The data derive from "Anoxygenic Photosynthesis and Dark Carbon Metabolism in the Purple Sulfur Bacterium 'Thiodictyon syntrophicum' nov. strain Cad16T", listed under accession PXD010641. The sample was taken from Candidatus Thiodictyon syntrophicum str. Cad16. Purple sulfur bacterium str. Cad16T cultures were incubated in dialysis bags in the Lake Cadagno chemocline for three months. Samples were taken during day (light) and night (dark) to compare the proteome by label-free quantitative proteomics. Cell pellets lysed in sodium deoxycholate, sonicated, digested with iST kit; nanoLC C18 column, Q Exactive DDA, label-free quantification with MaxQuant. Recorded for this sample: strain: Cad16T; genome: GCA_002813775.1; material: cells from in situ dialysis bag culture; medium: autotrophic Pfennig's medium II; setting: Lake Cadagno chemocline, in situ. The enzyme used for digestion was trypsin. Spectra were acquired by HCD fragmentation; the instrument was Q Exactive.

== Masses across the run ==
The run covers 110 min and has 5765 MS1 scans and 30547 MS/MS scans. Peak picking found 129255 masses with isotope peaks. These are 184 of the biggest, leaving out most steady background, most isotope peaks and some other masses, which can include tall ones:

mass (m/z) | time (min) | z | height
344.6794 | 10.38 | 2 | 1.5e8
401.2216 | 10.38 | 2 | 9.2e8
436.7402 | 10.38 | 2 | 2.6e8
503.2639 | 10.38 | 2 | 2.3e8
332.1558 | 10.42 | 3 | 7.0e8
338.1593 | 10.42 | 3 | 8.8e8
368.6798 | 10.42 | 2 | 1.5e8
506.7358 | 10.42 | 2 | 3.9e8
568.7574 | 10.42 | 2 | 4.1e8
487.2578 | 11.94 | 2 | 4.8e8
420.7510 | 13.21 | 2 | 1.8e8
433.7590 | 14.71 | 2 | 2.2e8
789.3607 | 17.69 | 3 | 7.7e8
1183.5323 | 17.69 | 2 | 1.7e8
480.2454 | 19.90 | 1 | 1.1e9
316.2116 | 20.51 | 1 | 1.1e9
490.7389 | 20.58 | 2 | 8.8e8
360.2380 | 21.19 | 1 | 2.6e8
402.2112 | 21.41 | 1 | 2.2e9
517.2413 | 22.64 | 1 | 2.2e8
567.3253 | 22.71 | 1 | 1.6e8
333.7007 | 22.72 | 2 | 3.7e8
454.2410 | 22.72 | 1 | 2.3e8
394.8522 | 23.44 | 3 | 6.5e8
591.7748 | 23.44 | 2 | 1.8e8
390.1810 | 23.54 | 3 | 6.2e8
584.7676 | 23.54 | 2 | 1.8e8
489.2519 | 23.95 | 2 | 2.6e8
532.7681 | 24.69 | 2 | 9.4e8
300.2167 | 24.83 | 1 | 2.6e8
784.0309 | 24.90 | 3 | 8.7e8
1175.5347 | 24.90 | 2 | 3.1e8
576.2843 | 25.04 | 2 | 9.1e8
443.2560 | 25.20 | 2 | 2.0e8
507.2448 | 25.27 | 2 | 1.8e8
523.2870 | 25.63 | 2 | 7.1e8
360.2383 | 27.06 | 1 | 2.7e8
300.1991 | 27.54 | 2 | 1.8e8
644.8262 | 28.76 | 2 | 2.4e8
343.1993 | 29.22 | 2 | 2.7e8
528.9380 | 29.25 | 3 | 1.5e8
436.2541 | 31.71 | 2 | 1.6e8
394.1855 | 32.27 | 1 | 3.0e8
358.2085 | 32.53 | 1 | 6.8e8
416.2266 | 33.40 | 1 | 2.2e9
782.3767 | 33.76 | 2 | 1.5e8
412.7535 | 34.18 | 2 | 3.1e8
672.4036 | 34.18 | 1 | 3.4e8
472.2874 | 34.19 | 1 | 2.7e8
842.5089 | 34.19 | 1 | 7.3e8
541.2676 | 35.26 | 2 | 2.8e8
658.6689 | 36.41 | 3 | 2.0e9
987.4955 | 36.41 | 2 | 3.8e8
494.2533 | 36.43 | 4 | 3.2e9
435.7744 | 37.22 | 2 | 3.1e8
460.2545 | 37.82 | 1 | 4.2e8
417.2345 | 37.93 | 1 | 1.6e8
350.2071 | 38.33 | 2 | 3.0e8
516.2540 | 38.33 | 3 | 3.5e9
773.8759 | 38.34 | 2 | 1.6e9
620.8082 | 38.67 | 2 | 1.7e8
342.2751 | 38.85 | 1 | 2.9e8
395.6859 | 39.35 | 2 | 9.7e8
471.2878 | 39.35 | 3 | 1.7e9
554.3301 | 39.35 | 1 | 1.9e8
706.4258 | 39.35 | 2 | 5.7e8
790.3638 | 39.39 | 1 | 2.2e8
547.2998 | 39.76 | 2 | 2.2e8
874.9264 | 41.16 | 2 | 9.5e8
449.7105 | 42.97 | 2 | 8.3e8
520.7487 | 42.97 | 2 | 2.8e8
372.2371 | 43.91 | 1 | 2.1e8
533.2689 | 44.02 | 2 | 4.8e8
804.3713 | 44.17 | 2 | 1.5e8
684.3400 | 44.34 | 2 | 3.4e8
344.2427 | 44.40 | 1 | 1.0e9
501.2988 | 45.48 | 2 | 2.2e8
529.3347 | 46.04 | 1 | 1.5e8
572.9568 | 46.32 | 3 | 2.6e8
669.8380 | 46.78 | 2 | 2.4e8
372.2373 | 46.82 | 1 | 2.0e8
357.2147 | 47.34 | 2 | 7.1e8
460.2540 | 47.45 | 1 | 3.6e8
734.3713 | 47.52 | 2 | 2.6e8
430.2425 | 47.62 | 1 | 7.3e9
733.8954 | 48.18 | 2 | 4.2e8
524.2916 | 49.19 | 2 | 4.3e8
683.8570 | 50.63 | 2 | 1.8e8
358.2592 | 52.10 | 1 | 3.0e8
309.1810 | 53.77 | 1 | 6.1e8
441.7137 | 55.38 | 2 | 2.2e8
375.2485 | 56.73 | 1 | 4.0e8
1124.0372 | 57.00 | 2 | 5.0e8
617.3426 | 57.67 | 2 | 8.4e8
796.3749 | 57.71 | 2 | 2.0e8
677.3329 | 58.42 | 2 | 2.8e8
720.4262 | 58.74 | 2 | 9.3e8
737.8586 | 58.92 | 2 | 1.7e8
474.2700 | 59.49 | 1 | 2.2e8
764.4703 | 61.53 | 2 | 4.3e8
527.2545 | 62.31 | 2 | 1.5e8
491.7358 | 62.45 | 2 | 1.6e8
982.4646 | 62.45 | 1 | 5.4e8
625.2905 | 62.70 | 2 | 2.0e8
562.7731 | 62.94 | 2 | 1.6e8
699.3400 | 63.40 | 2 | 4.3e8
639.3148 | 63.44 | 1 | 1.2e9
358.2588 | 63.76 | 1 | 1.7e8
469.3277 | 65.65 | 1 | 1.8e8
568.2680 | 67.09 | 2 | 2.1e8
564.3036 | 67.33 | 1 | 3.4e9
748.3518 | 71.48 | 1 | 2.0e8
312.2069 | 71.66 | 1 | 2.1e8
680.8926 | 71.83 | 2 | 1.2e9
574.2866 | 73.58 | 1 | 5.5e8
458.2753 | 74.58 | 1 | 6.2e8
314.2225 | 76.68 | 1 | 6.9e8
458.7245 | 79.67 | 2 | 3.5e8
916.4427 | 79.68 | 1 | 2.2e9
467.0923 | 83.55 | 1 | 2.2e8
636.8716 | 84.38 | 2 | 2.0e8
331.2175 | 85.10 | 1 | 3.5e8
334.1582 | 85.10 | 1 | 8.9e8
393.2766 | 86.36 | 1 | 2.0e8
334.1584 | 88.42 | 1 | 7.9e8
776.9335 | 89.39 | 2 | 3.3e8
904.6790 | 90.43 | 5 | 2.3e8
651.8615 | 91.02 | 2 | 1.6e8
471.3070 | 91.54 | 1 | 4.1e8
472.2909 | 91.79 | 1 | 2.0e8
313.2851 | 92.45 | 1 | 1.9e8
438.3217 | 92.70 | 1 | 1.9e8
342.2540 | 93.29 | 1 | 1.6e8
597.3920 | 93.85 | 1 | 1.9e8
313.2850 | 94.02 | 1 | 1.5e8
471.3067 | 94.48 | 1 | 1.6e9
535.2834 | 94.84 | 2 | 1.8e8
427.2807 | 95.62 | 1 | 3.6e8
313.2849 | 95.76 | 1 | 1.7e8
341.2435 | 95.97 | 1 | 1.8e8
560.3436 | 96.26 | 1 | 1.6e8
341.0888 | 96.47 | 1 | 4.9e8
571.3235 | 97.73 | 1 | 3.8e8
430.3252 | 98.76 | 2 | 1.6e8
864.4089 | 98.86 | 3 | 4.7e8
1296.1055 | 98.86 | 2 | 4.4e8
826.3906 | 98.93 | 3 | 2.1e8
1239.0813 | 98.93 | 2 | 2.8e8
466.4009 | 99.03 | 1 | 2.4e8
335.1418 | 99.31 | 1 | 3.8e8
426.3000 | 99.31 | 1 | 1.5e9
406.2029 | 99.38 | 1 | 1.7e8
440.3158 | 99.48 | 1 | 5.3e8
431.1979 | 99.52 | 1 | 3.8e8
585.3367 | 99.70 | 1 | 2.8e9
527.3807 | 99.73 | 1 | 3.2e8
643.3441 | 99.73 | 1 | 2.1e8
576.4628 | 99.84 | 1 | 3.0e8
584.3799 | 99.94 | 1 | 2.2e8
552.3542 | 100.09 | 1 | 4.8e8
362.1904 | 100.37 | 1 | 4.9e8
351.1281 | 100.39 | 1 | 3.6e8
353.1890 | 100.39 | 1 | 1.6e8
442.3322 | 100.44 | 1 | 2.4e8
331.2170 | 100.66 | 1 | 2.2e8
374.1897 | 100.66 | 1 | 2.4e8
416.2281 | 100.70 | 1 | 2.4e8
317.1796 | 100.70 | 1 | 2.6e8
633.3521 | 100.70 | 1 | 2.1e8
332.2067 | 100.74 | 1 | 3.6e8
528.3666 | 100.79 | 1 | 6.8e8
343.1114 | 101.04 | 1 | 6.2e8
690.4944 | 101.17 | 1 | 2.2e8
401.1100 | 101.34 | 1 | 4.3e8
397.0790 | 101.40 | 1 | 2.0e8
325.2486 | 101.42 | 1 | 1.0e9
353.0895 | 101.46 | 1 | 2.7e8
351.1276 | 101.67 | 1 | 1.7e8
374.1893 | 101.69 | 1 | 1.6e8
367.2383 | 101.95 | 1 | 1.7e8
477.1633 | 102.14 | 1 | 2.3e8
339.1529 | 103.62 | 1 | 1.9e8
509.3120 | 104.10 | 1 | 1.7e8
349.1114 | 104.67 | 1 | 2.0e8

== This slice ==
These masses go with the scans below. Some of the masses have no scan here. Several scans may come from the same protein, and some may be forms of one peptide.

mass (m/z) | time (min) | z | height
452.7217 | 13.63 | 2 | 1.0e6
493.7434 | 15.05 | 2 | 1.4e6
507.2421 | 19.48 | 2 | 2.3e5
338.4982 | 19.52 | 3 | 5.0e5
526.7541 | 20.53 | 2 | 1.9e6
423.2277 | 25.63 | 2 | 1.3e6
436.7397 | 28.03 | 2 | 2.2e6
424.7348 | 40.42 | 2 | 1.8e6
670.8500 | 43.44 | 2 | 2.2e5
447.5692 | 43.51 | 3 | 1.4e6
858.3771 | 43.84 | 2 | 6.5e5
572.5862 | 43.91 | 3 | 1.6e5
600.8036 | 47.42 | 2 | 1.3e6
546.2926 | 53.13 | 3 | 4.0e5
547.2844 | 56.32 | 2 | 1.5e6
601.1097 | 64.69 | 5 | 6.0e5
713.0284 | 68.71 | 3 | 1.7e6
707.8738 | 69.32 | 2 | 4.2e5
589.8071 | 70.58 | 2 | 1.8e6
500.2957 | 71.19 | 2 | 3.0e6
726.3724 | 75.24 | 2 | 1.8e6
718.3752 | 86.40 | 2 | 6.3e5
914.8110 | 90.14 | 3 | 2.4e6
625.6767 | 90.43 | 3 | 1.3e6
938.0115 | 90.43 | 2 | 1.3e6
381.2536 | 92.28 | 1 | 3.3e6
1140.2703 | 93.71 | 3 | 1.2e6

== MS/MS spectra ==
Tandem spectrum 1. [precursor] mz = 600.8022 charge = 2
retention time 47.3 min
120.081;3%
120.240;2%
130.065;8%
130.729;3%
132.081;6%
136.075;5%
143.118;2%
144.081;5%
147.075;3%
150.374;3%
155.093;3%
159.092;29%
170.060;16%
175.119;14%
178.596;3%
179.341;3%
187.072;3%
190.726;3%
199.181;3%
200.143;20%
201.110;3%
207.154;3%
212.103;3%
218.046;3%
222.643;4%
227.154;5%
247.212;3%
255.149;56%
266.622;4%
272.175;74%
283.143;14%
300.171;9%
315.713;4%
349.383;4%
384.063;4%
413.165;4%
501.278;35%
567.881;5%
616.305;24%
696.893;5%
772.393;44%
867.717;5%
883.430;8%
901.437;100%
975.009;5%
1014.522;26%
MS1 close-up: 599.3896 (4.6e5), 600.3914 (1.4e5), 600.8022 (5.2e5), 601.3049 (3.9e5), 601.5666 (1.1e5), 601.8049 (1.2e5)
Top candidate: WLEGVDQTPR (confident)
Source protein: IMP dehydrogenase (THSYN_23450, A0A2K8UDF0, Candidatus Thiodictyon)
Peak assignments: 159.092 is immonium W, 175.119 is y1, 187.072 is internal EG, 272.175 is y2, 300.171 is b2, 501.278 is y4, 616.305 is y5, 772.393 is y7, 883.430 is y8-H2O, 901.437 is y8, 1014.522 is y9

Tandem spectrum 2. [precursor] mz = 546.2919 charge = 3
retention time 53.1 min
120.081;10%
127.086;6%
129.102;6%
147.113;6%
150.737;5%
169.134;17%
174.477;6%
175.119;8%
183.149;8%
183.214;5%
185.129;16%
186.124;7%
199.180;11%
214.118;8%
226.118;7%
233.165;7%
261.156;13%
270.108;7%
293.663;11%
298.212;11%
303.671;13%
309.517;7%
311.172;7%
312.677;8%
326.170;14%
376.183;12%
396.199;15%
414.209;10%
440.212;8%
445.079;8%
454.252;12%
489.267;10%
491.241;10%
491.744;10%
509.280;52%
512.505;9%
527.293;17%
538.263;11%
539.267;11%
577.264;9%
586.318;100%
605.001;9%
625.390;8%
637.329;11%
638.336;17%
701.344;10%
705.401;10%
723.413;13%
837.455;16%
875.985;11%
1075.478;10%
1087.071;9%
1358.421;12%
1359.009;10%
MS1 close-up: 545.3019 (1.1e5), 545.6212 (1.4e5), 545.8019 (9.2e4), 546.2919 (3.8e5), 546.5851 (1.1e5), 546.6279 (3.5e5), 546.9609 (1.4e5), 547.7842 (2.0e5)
Top candidate: EQRLPVNVDPLDNK (confident)
Source protein: IMP dehydrogenase (THSYN_23450, A0A2K8UDF0, Candidatus Thiodictyon)
Peak assignments: 129.102 is y1-H2O, 147.113 is y1, 186.124 is internal VN-CO, 214.118 is internal VN, 261.156 is y2, 293.663 is y5++, 303.671 is b5-H2O++, 311.172 is internal PVN, 312.677 is b5++, 326.170 is internal DPL, 376.183 is y3, 396.199 is b3-H2O, 414.209 is b3, 440.212 is internal PLDN, 489.267 is y4, 509.280 is b4-H2O, 527.293 is b4, 586.318 is y5, 701.344 is y6, 705.401 is b6-H2O, 723.413 is b6, 837.455 is b7

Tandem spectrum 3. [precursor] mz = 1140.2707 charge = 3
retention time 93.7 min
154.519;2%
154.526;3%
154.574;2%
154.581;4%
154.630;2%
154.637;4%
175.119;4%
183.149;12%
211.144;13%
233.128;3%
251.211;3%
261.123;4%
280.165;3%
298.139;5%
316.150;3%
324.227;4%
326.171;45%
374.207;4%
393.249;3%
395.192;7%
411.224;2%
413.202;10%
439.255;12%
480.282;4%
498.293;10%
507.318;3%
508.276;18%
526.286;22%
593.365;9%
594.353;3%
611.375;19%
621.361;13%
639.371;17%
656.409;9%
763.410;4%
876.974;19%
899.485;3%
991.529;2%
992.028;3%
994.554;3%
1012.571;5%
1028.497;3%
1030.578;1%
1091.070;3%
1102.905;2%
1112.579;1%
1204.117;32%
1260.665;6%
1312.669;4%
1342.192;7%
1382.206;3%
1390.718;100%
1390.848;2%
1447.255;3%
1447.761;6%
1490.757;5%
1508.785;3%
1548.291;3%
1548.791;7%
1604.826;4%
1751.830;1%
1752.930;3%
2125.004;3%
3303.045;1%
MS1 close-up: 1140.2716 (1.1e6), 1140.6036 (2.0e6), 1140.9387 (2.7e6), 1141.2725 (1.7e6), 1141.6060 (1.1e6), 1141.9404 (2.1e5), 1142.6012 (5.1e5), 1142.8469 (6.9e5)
Top candidate: LPLDSLPYLPEAELDQVPERNPFEPVATLR (fairly confident)
Source protein: IMP dehydrogenase (THSYN_23450, A0A2K8UDF0, Candidatus Thiodictyon)
Peak assignments: 175.119 is y1, 183.149 is a2, 211.144 is b2, 233.128 is internal PY-CO, 261.123 is internal PY, 298.139 is internal PEA, 316.150 is internal LDS, 324.227 is b3, 326.171 is internal PLD, 374.207 is internal LPY, 411.224 is internal LPEA, 413.202 is internal PLDS, 439.255 is b4, 498.293 is a5, 508.276 is b5-H2O, 526.286 is b5, 611.375 is a6, 621.361 is b6-H2O, 639.371 is b6, 656.409 is y6, 763.410 is y13++, 876.974 is y15++, 899.485 is b8, 994.554 is b9-H2O, 1012.571 is b9, 1091.070 is y19++, 1204.117 is y21++, 1260.665 is y22++, 1342.192 is y23++, 1382.206 is b24++, 1390.718 is y24++, 1447.255 is y25++, 1447.761 is y25++ isotope, 1508.785 is y13-NH3, 1548.291 is y27++, 1548.791 is y27++ isotope, 1604.826 is y28++, 1752.930 is y15

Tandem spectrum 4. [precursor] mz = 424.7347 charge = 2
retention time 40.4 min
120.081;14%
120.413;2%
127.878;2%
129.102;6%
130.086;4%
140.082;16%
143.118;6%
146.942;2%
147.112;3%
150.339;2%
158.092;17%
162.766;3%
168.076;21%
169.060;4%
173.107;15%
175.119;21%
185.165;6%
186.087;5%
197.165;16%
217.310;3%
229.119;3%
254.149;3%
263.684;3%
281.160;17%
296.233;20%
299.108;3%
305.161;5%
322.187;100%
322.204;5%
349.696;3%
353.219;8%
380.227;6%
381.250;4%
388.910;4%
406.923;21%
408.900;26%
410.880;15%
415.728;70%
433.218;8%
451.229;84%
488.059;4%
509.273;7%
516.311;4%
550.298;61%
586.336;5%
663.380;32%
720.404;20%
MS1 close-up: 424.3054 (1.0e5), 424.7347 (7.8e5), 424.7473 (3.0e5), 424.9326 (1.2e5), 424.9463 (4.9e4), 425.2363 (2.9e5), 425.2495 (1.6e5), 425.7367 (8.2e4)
Top candidate: QGLVEFR (confident)
Source protein: IMP dehydrogenase (THSYN_23450, A0A2K8UDF0, Candidatus Thiodictyon)
Peak assignments: 120.081 is immonium F, 158.092 is a2, 168.076 is b2-H2O, 169.060 is b2-NH3, 175.119 is y1, 186.087 is b2, 229.119 is internal VE, 281.160 is b3-H2O, 305.161 is y2-NH3, 322.187 is y2, 380.227 is b4-H2O, 415.728 is p-H2O++, 433.218 is y3-H2O, 451.229 is y3, 509.273 is b5-H2O, 550.298 is y4, 663.380 is y5, 720.404 is y6

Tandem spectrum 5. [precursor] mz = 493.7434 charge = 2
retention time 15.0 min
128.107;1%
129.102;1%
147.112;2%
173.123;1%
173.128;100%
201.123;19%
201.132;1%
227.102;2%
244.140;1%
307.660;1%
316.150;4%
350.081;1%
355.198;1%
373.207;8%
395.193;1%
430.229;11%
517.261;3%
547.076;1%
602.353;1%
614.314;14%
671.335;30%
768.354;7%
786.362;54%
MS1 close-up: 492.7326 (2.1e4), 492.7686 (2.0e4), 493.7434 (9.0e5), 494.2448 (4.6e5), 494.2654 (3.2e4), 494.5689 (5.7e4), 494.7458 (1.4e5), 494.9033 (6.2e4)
Top candidate: SLDGPSGPEK (confident)
Source protein: IMP dehydrogenase (THSYN_23450, A0A2K8UDF0, Candidatus Thiodictyon)
Peak assignments: 129.102 is y1-H2O, 147.112 is y1, 173.128 is a2, 201.123 is b2, 227.102 is internal PE, 307.660 is y6++, 316.150 is b3, 355.198 is y3-H2O, 373.207 is y3, 430.229 is y4, 517.261 is y5, 614.314 is y6, 671.335 is y7, 768.354 is y8-H2O, 786.362 is y8

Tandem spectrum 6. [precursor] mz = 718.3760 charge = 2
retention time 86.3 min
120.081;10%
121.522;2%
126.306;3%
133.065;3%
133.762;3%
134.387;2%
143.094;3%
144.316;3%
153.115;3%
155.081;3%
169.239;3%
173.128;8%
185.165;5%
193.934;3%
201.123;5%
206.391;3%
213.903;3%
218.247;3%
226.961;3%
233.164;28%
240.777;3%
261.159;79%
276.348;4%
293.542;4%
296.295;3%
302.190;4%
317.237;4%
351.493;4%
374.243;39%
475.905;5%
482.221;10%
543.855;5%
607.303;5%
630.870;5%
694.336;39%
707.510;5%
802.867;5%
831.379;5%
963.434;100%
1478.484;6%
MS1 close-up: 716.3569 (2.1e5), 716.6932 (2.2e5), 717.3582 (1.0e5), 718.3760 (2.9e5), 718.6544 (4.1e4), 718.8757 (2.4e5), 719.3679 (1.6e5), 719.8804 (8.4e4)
Top candidate: LFLVPGDSPMGFR (fairly confident)
Source protein: IMP dehydrogenase (THSYN_23450, A0A2K8UDF0, Candidatus Thiodictyon)
Peak assignments: 120.081 is immonium F, 155.081 is internal PG, 233.164 is a2, 261.159 is b2, 374.243 is b3, 482.221 is y9++, 607.303 is y5, 694.336 is y6, 963.434 is y9

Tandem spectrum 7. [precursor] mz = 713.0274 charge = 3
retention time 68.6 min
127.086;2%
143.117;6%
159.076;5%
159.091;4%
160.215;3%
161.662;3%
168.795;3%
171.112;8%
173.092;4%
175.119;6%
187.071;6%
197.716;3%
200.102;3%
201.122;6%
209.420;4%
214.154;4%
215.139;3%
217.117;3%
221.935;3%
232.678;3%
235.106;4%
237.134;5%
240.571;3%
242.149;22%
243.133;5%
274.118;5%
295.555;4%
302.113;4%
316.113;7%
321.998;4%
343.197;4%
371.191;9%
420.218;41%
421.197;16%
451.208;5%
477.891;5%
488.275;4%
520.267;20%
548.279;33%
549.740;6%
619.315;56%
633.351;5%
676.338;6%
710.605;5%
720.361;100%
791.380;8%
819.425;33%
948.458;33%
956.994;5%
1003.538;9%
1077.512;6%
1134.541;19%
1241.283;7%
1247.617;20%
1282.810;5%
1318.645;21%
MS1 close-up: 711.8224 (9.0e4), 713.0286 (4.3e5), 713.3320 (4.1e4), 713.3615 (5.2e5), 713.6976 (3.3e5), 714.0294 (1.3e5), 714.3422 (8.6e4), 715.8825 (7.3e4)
Top candidate: AGIEPWHVLGEEVTAQGTSR (confident)
Source protein: IMP dehydrogenase (THSYN_23450, A0A2K8UDF0, Candidatus Thiodictyon)
Peak assignments: 143.117 is internal GI-CO, 159.076 is internal GT, 159.091 is immonium W, 171.112 is internal GI, 173.092 is internal TA, 175.119 is y1, 187.071 is internal GE, 200.102 is internal AQ, 201.122 is internal VT, 214.154 is a3, 215.139 is internal IE-CO, 237.134 is internal HV, 242.149 is b3, 243.133 is internal IE, 316.113 is internal GEE, 343.197 is a4, 371.191 is b4, 420.218 is y4, 421.197 is internal PWH, 520.267 is internal PWHV, 548.279 is y5, 619.315 is y6, 633.351 is internal PWHVL, 720.361 is y7, 791.380 is b7, 819.425 is y8, 948.458 is y9, 1003.538 is b9, 1077.512 is y10, 1134.541 is y11, 1247.617 is y12, 1318.645 is b12

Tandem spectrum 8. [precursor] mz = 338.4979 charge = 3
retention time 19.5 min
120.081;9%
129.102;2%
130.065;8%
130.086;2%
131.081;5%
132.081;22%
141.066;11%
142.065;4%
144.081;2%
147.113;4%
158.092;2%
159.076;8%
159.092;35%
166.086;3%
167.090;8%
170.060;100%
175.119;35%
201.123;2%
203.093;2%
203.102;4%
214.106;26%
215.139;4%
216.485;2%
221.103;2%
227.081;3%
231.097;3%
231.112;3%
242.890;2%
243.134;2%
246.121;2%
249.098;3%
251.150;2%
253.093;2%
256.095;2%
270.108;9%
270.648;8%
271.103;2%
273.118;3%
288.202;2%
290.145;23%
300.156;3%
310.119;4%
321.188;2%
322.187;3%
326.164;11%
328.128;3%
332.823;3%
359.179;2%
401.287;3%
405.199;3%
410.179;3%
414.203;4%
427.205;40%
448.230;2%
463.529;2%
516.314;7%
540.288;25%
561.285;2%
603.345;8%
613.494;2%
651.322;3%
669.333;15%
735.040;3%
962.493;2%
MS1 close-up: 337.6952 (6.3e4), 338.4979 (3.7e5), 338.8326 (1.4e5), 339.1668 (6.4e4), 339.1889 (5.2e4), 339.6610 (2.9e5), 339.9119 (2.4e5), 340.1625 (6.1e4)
Top candidate: WGTELHDR (confident)
Source protein: IMP dehydrogenase (THSYN_23450, A0A2K8UDF0, Candidatus Thiodictyon)
Peak assignments: 131.081 is internal GT-CO, 141.066 is internal GT-H2O, 158.092 is y1-NH3, 159.076 is internal GT, 159.092 is immonium W, 175.119 is y1, 203.102 is internal TE-CO, 214.106 is y3++, 215.139 is internal EL-CO, 231.097 is internal TE, 243.134 is internal EL, 251.150 is internal LH, 253.093 is internal HD, 270.648 is y4++, 273.118 is y2-NH3, 290.145 is y2, 326.164 is y5-H2O++, 332.823 is p-NH3+++, 405.199 is y7-H2O++, 410.179 is y3-NH3, 414.203 is y7++, 427.205 is y3, 540.288 is y4, 651.322 is y5-H2O, 669.333 is y5

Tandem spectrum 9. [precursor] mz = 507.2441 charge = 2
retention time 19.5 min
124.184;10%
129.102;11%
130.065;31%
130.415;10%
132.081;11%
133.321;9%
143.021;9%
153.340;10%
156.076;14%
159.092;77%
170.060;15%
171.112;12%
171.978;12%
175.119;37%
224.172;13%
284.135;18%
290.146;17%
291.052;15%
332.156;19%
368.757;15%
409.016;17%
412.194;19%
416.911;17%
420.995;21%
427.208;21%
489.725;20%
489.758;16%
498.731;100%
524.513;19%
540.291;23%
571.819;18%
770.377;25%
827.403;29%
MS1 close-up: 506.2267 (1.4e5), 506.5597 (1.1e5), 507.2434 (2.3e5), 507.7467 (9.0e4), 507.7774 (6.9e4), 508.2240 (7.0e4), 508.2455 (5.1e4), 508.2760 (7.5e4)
The same neutral mass as scan 8, at another charge and at about the same time. The peaks in common include that scan's y1, y2, y3 and y4.
Top candidate: WGTELHDR (confident)
Source protein: IMP dehydrogenase (THSYN_23450, A0A2K8UDF0, Candidatus Thiodictyon)
Peak assignments: 159.092 is immonium W, 175.119 is y1, 290.146 is y2, 427.208 is y3, 498.731 is p-NH3++, 540.291 is y4, 770.377 is y6, 827.403 is y7

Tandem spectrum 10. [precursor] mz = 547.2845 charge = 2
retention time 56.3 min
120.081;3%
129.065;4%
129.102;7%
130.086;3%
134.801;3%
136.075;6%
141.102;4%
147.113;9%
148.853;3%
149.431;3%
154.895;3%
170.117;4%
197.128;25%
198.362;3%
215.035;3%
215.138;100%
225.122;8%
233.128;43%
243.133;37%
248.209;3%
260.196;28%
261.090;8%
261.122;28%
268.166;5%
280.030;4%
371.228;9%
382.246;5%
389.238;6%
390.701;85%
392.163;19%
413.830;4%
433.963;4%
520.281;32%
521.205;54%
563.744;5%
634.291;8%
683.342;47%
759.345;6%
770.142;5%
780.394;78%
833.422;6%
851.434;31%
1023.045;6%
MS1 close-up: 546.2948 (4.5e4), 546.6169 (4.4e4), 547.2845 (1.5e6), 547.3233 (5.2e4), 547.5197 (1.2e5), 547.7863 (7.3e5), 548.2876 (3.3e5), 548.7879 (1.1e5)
Top candidate: ELAPYMEIK (confident)
Source protein: IMP dehydrogenase (THSYN_23450, A0A2K8UDF0, Candidatus Thiodictyon)
Peak assignments: 129.102 is y1-H2O, 130.086 is y1-NH3, 136.075 is immonium Y, 147.113 is y1, 215.138 is a2, 225.122 is b2-H2O, 233.128 is internal PY-CO, 243.133 is b2, 260.196 is y2, 261.090 is internal ME, 261.122 is internal PY, 371.228 is y3-H2O, 389.238 is y3, 390.701 is y6++, 392.163 is internal PYM, 520.281 is y4, 521.205 is internal PYME, 634.291 is internal PYMEI, 683.342 is y5, 780.394 is y6, 833.422 is y7-H2O, 851.434 is y7

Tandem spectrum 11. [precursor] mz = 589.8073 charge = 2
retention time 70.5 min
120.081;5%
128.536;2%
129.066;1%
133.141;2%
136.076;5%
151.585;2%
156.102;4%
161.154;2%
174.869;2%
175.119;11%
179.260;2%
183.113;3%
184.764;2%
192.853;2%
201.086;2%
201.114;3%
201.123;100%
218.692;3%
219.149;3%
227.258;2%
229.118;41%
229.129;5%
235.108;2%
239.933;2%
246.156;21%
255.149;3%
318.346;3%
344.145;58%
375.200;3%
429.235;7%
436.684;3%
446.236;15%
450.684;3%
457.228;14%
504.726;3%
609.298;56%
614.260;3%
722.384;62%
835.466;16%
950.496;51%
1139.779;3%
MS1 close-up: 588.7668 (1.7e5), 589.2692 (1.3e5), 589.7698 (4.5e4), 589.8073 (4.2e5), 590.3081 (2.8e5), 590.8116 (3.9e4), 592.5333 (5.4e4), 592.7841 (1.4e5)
Top candidate: DIDILYAEAR (confident)
Source protein: IMP dehydrogenase (THSYN_23450, A0A2K8UDF0, Candidatus Thiodictyon)
Peak assignments: 136.076 is immonium Y, 175.119 is y1, 201.086 is internal AE, 201.123 is a2, 229.118 is b2, 229.129 is y2-NH3, 235.108 is internal YA, 246.156 is y2, 344.145 is b3, 375.200 is y3, 429.235 is a4, 446.236 is y4, 457.228 is b4, 609.298 is y5, 722.384 is y6, 835.466 is y7, 950.496 is y8

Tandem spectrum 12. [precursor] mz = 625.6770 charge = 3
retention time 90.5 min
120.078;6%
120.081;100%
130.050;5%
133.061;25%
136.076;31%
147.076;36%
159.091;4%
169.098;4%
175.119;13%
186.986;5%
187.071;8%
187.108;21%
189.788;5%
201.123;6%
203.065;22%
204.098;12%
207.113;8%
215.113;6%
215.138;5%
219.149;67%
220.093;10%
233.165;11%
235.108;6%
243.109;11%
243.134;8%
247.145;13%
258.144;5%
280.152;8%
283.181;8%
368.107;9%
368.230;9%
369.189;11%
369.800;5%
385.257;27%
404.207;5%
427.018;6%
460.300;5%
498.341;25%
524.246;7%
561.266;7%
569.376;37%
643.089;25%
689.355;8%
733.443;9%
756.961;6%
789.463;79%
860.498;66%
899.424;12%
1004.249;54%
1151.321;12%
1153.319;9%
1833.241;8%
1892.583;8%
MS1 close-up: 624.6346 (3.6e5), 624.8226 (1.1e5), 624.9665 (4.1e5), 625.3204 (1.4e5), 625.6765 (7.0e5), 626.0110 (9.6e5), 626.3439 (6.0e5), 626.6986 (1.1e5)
Top candidate: LFDQGLNQVAGYALPLR (fairly confident)
Source protein: IMP dehydrogenase (THSYN_23450, A0A2K8UDF0, Candidatus Thiodictyon)
Peak assignments: 120.081 is immonium F, 136.076 is immonium Y, 175.119 is y1, 207.113 is internal YA-CO, 215.113 is internal NQ-CO, 233.165 is a2, 235.108 is internal YA, 243.109 is internal NQ, 368.230 is y3-NH3, 385.257 is y3, 498.341 is y4, 561.266 is b5, 569.376 is y5, 789.463 is y7, 860.498 is y8, 899.424 is b8-NH3

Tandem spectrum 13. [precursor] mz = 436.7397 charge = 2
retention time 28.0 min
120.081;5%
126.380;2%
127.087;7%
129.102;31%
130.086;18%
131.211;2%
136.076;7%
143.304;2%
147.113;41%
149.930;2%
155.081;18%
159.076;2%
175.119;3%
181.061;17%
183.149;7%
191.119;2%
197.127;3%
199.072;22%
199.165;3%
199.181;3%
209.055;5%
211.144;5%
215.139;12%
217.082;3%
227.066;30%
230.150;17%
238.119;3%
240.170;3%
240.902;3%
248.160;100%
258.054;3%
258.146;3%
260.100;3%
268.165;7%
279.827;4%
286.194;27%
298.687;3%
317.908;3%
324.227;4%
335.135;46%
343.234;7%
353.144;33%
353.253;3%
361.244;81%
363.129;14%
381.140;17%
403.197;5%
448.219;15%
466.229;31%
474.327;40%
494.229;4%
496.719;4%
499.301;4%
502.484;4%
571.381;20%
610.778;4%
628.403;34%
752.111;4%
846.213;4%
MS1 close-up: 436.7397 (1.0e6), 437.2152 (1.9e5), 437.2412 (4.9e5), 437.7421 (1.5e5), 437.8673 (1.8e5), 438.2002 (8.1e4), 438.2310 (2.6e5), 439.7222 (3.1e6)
Top candidate: EDGPLLTK (confident)
Source protein: IMP dehydrogenase (THSYN_23450, A0A2K8UDF0, Candidatus Thiodictyon)
Peak assignments: 127.087 is internal GP-CO, 129.102 is y1-H2O, 130.086 is y1-NH3, 147.113 is y1, 155.081 is internal GP, 183.149 is internal PL-CO, 197.127 is internal LT-H2O, 211.144 is internal PL, 215.139 is internal LT, 217.082 is a2, 227.066 is b2-H2O, 230.150 is y2-H2O, 248.160 is y2, 268.165 is internal GPL, 286.194 is y5++, 324.227 is internal PLL, 343.234 is y3-H2O, 361.244 is y3, 381.140 is b4-H2O, 474.327 is y4, 494.229 is b5-H2O, 571.381 is y5, 628.403 is y6

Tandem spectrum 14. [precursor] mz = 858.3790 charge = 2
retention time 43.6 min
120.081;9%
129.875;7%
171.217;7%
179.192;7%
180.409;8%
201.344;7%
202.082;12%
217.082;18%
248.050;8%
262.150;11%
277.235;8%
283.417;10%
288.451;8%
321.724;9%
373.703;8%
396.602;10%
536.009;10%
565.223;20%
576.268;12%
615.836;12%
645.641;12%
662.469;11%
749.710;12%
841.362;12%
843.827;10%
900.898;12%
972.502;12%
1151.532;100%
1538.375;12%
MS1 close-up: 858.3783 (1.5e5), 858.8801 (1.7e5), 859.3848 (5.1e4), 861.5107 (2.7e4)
Top candidate: SESNFPVNSYEAESR (fairly confident)
Source protein: IMP dehydrogenase (THSYN_23450, A0A2K8UDF0, Candidatus Thiodictyon)
Peak assignments: 120.081 is immonium F, 202.082 is internal SN, 217.082 is b2, 262.150 is y2, 565.223 is b5, 576.268 is y10++, 841.362 is y7, 1151.532 is y10

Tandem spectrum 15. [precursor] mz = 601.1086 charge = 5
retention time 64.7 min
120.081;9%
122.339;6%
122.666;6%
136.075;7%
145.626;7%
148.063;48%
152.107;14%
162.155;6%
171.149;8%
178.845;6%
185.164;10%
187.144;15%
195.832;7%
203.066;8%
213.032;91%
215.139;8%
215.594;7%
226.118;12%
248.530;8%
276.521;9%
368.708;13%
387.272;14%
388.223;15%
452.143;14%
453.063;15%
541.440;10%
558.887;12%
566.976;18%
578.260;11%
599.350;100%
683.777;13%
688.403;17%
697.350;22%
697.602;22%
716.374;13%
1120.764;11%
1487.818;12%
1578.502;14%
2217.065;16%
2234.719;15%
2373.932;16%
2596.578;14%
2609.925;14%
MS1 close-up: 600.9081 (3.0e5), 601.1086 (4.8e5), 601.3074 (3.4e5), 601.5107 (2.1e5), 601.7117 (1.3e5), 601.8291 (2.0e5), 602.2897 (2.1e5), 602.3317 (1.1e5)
Top candidate: LTPADDSHQSLHPQIALPDDLHPDLVR with an M+1 precursor (tentative)
Source protein: IMP dehydrogenase (THSYN_23450, A0A2K8UDF0, Candidatus Thiodictyon), if the peptide is right
Peak assignments: 187.144 is a2, 215.139 is b2, 368.708 is y6++, 387.272 is y3, 566.976 is y15+++, 578.260 is internal PDDLH, 599.350 is y5

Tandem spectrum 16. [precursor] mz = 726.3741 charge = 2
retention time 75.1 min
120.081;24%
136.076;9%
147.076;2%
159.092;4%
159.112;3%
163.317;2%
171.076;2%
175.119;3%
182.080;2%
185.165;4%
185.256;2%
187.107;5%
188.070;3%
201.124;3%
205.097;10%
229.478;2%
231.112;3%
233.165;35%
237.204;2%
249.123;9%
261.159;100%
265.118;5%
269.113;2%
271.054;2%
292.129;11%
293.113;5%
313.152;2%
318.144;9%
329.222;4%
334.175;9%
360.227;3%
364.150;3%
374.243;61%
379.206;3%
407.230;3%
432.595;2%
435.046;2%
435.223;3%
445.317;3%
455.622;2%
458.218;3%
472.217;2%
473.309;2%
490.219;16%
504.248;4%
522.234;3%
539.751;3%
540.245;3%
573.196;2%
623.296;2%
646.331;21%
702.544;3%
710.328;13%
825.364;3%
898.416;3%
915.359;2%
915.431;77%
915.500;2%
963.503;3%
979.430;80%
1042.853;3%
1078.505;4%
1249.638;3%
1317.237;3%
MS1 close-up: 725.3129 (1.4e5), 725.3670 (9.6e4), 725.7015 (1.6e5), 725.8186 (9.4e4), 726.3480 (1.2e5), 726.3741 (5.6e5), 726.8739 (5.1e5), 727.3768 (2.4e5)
Relative to scan 6, this peptide measures about 16.00 Da heavier. Shared peaks include scan 6's b2 and b3. Shifted by that mass, divided by the ion's charge: that scan's y5 to 623.296, y6 to 710.328, y9 to 979.430, y9++ to 490.219.
Top candidate: LFLVPGDSPM(ox)GFR (confident)
Source protein: IMP dehydrogenase (THSYN_23450, A0A2K8UDF0, Candidatus Thiodictyon)
Peak assignments: 120.081 is immonium F, 175.119 is y1, 205.097 is internal GF, 233.165 is a2, 261.159 is b2, 360.227 is internal FLV, 374.243 is b3, 379.206 is y3, 445.317 is a4, 458.218 is y9-CH4SO++, 473.309 is b4, 490.219 is y9++, 539.751 is y10++, 623.296 is y5, 646.331 is y6-CH4SO, 710.328 is y6, 915.431 is y9-CH4SO, 979.430 is y9, 1078.505 is y10

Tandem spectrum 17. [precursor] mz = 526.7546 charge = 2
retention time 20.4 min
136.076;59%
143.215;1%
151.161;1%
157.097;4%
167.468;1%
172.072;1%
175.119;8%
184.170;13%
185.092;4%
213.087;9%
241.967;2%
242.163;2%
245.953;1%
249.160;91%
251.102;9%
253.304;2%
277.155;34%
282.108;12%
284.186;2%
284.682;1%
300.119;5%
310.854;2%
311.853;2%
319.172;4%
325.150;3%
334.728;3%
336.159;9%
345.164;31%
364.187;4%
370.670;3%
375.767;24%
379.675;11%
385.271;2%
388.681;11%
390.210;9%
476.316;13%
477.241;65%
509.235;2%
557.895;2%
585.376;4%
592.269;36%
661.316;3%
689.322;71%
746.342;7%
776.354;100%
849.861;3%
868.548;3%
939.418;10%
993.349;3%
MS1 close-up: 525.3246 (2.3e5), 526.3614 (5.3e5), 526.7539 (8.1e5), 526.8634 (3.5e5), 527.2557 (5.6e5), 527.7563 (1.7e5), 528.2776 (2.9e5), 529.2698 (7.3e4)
Top candidate: LYSPDSASGR (confident)
Source protein: IMP dehydrogenase (THSYN_23450, A0A2K8UDF0, Candidatus Thiodictyon)
Peak assignments: 136.076 is immonium Y, 157.097 is internal SP-CO, 175.119 is y1, 185.092 is internal SP, 213.087 is internal PD, 249.160 is a2, 251.102 is internal YS, 277.155 is b2, 282.108 is internal SPD-H2O, 300.119 is internal SPD, 319.172 is y3, 336.159 is y7-H2O++, 345.164 is y7++, 364.187 is b3, 379.675 is y8-H2O++, 388.681 is y8++, 390.210 is y4, 477.241 is y5, 592.269 is y6, 689.322 is y7, 776.354 is y8, 939.418 is y9

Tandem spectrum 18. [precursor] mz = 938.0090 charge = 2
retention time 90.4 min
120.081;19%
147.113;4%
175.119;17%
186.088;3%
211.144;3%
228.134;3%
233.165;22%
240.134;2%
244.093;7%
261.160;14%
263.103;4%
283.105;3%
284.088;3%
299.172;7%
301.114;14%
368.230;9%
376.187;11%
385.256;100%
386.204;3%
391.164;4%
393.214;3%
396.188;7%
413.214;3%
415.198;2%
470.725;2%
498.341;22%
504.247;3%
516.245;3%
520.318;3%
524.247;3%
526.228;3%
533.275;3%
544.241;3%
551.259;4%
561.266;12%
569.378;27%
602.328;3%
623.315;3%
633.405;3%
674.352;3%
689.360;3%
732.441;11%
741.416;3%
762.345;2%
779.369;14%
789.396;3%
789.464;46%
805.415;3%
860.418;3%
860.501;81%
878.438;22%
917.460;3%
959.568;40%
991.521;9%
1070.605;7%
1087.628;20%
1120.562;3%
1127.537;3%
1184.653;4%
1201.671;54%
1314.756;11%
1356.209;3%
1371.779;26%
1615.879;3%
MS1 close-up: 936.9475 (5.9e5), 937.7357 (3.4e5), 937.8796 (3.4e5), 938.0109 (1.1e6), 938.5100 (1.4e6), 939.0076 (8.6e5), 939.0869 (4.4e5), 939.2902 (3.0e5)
The same neutral mass as scan 12, at another charge and at about the same time. The peaks in common include that scan's b5, y1, y3, y4, y5, y7 and y8.
Top candidate: LFDQGLNQVAGYALPLR (confident)
Source protein: IMP dehydrogenase (THSYN_23450, A0A2K8UDF0, Candidatus Thiodictyon)
Peak assignments: 120.081 is immonium F, 175.119 is y1, 186.088 is internal QG, 211.144 is internal LP, 228.134 is internal LN, 233.165 is a2, 244.093 is internal DQ, 261.160 is b2, 263.103 is internal FD, 299.172 is internal QGL, 301.114 is internal DQG, 368.230 is y3-NH3, 376.187 is b3, 385.256 is y3, 391.164 is internal FDQ, 413.214 is internal QGLN, 498.341 is y4, 504.247 is b4, 533.275 is a5, 544.241 is b5-NH3, 561.266 is b5, 569.378 is y5, 674.352 is b6, 732.441 is y6, 789.464 is y7, 860.501 is y8, 959.568 is y9, 1070.605 is y10-NH3, 1087.628 is y10, 1184.653 is y11-NH3, 1201.671 is y11, 1314.756 is y12, 1371.779 is y13

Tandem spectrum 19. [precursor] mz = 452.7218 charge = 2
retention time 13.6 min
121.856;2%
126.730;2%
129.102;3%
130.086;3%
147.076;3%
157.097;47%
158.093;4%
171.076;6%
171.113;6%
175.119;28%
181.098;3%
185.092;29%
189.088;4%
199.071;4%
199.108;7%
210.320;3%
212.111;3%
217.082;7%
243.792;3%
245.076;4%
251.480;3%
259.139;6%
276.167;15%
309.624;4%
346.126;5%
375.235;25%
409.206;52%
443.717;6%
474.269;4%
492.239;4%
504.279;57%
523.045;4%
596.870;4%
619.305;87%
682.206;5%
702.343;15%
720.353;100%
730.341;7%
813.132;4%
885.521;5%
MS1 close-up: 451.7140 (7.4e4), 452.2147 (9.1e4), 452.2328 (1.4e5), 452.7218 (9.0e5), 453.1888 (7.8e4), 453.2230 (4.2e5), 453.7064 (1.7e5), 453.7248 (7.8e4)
Top candidate: SPTDEVTR (confident)
Source protein: IMP dehydrogenase (THSYN_23450, A0A2K8UDF0, Candidatus Thiodictyon)
Peak assignments: 157.097 is a2, 158.093 is y1-NH3, 171.113 is internal PT-CO, 175.119 is y1, 181.098 is internal PT-H2O, 185.092 is b2, 189.088 is internal TD-CO, 199.071 is internal TD-H2O, 199.108 is internal PT, 217.082 is internal TD, 245.076 is internal DE, 259.139 is y2-NH3, 276.167 is y2, 346.126 is internal TDE, 375.235 is y3, 409.206 is y7++, 443.717 is p-H2O++, 504.279 is y4, 619.305 is y5, 702.343 is y6-H2O, 720.353 is y6

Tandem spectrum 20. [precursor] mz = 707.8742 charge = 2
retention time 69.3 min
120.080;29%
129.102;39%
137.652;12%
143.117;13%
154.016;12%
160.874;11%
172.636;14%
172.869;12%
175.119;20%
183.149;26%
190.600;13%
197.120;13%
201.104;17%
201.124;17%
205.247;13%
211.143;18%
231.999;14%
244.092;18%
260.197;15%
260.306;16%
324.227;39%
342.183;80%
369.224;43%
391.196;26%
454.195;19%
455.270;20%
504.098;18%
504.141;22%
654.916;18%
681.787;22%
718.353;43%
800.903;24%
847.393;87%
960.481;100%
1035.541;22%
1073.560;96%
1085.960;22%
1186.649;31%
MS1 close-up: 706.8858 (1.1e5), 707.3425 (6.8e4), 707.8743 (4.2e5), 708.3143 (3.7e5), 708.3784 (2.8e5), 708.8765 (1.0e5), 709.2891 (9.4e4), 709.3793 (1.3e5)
Top candidate: MPIIIEGYEPPR (confident)
Source protein: IMP dehydrogenase (THSYN_23450, A0A2K8UDF0, Candidatus Thiodictyon)
Peak assignments: 175.119 is y1, 183.149 is internal PI-CO, 201.104 is a2, 211.143 is internal PI, 324.227 is internal PII, 342.183 is b3, 369.224 is y3, 455.270 is b4, 718.353 is y6, 847.393 is y7, 960.481 is y8, 1073.560 is y9, 1186.649 is y10

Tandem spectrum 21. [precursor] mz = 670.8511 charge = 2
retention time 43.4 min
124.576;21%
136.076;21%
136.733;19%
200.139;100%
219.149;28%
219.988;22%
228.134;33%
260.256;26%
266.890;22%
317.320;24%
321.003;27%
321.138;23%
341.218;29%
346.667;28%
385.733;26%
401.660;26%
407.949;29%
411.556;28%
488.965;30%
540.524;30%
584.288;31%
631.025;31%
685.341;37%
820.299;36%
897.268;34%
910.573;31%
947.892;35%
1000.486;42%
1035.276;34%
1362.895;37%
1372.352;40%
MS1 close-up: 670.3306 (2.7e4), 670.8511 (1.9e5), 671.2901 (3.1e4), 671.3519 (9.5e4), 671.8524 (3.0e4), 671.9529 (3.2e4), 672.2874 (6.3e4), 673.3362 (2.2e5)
Top candidate: NLLTDVTGNTHR (fairly confident)
Source protein: IMP dehydrogenase (THSYN_23450, A0A2K8UDF0, Candidatus Thiodictyon)
Peak assignments: 200.139 is a2, 228.134 is b2, 341.218 is b3, 584.288 is y5, 685.341 is y6, 1000.486 is y9

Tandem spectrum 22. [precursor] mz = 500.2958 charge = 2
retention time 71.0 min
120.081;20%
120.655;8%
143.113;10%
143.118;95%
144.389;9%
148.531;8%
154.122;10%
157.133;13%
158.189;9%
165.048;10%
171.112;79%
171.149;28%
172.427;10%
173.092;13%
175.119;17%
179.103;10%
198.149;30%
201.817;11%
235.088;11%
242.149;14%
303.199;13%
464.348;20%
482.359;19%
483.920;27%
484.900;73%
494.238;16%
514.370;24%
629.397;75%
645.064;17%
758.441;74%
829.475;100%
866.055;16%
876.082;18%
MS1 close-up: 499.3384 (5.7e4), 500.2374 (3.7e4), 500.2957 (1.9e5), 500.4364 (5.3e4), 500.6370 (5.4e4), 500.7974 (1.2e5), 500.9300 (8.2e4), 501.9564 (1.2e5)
Top candidate: GLAEDLLLR (confident)
Source protein: IMP dehydrogenase (THSYN_23450, A0A2K8UDF0, Candidatus Thiodictyon)
Peak assignments: 143.118 is a2, 171.112 is b2, 175.119 is y1, 242.149 is b3, 514.370 is y4, 629.397 is y5, 758.441 is y6, 829.475 is y7

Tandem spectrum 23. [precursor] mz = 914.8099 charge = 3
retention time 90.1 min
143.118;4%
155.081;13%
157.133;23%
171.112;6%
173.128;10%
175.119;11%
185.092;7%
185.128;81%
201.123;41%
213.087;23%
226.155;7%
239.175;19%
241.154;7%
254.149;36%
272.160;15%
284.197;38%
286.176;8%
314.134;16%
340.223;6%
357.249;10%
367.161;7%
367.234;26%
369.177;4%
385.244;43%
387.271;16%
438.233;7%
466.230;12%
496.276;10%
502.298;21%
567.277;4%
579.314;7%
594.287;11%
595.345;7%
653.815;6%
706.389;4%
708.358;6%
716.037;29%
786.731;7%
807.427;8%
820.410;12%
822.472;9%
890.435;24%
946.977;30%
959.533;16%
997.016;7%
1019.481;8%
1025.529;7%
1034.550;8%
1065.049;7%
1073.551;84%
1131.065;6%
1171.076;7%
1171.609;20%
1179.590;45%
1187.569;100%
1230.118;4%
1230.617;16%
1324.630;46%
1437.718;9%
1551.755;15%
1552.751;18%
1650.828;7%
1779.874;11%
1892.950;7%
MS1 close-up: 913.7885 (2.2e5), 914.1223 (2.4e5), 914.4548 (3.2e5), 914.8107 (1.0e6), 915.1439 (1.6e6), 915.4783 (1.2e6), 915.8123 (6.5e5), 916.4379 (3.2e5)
Top candidate: LAVTPDPGVIEVNIHPAESWDDLVR (confident)
Source protein: IMP dehydrogenase (THSYN_23450, A0A2K8UDF0, Candidatus Thiodictyon)
Peak assignments: 143.118 is internal AV-CO, 155.081 is internal PG, 157.133 is a2, 171.112 is internal AV, 173.128 is internal VT-CO, 175.119 is y1, 185.092 is internal PD-CO, 185.128 is b2, 201.123 is internal VT, 213.087 is internal PD, 254.149 is internal PGV, 272.160 is internal AVT, 284.197 is b3, 314.134 is internal TPD, 357.249 is a4, 367.161 is internal PDPG, 367.234 is b4-H2O, 369.177 is internal DPGV, 385.244 is b4, 387.271 is y3, 466.230 is internal PDPGV, 496.276 is internal PGVIE, 502.298 is y4, 579.314 is b6-H2O, 594.287 is y10++, 595.345 is internal PGVIEV, 653.815 is y11-H2O++, 820.410 is y22+++, 890.435 is y7, 946.977 is y16++, 1019.481 is y8, 1073.551 is y19++, 1131.065 is y20++, 1171.076 is y21-NH3++, 1179.590 is y21++, 1187.569 is y10, 1230.118 is y22++, 1324.630 is y11, 1437.718 is y12, 1551.755 is y13, 1552.751 is y13 isotope, 1650.828 is y14, 1779.874 is y15, 1892.950 is y16

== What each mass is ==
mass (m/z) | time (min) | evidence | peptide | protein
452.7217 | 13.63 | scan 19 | SPTDEVTR | IMP dehydrogenase (A0A2K8UDF0)
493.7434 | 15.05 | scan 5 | SLDGPSGPEK | IMP dehydrogenase (A0A2K8UDF0)
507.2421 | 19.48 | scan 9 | WGTELHDR | IMP dehydrogenase (A0A2K8UDF0)
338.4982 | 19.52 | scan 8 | WGTELHDR | IMP dehydrogenase (A0A2K8UDF0)
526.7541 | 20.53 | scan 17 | LYSPDSASGR | IMP dehydrogenase (A0A2K8UDF0)
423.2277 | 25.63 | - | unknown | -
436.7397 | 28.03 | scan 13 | EDGPLLTK | IMP dehydrogenase (A0A2K8UDF0)
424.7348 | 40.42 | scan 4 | QGLVEFR | IMP dehydrogenase (A0A2K8UDF0)
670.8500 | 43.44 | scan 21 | NLLTDVTGNTHR | IMP dehydrogenase (A0A2K8UDF0)
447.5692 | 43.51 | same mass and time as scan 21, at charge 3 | NLLTDVTGNTHR | IMP dehydrogenase (A0A2K8UDF0)
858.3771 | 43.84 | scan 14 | SESNFPVNSYEAESR | IMP dehydrogenase (A0A2K8UDF0)
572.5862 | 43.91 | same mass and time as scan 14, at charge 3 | SESNFPVNSYEAESR | IMP dehydrogenase (A0A2K8UDF0)
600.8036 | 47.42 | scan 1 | WLEGVDQTPR | IMP dehydrogenase (A0A2K8UDF0)
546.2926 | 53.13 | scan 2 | EQRLPVNVDPLDNK | IMP dehydrogenase (A0A2K8UDF0)
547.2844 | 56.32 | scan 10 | ELAPYMEIK | IMP dehydrogenase (A0A2K8UDF0)
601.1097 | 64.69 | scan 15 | LTPADDSHQSLHPQIALPDDLHPDLVR with an M+1 precursor (uncertain) | IMP dehydrogenase (A0A2K8UDF0), if the peptide is right
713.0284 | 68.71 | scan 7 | AGIEPWHVLGEEVTAQGTSR | IMP dehydrogenase (A0A2K8UDF0)
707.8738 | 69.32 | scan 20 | MPIIIEGYEPPR | IMP dehydrogenase (A0A2K8UDF0)
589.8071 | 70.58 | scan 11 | DIDILYAEAR | IMP dehydrogenase (A0A2K8UDF0)
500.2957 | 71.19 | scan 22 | GLAEDLLLR | IMP dehydrogenase (A0A2K8UDF0)
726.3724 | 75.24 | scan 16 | LFLVPGDSPM(ox)GFR | IMP dehydrogenase (A0A2K8UDF0)
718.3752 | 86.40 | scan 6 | LFLVPGDSPMGFR | IMP dehydrogenase (A0A2K8UDF0)
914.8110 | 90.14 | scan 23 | LAVTPDPGVIEVNIHPAESWDDLVR | IMP dehydrogenase (A0A2K8UDF0)
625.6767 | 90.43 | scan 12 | LFDQGLNQVAGYALPLR | IMP dehydrogenase (A0A2K8UDF0)
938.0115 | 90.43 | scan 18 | LFDQGLNQVAGYALPLR | IMP dehydrogenase (A0A2K8UDF0)
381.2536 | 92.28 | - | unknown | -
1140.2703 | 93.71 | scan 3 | LPLDSLPYLPEAELDQVPERNPFEPVATLR | IMP dehydrogenase (A0A2K8UDF0)

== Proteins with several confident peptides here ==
- Scans 1, 2, 3, 4, 5, 6, 7, 8, 9, 10, 11, 12, 13, 14, 16, 17, 18, 19, 20, 21, 22 and 23: 19 peptides of IMP dehydrogenase (THSYN_23450, A0A2K8UDF0, Candidatus Thiodictyon). These scans cover residues 113-139, 214-223, 357-365, 458-471, 484-500, 522-572, 671-682, 689-723, 832-843, 851-867, 904-911, 967-986 and 1079-1093 of its 1131 residues. Scan 15 may belong here too.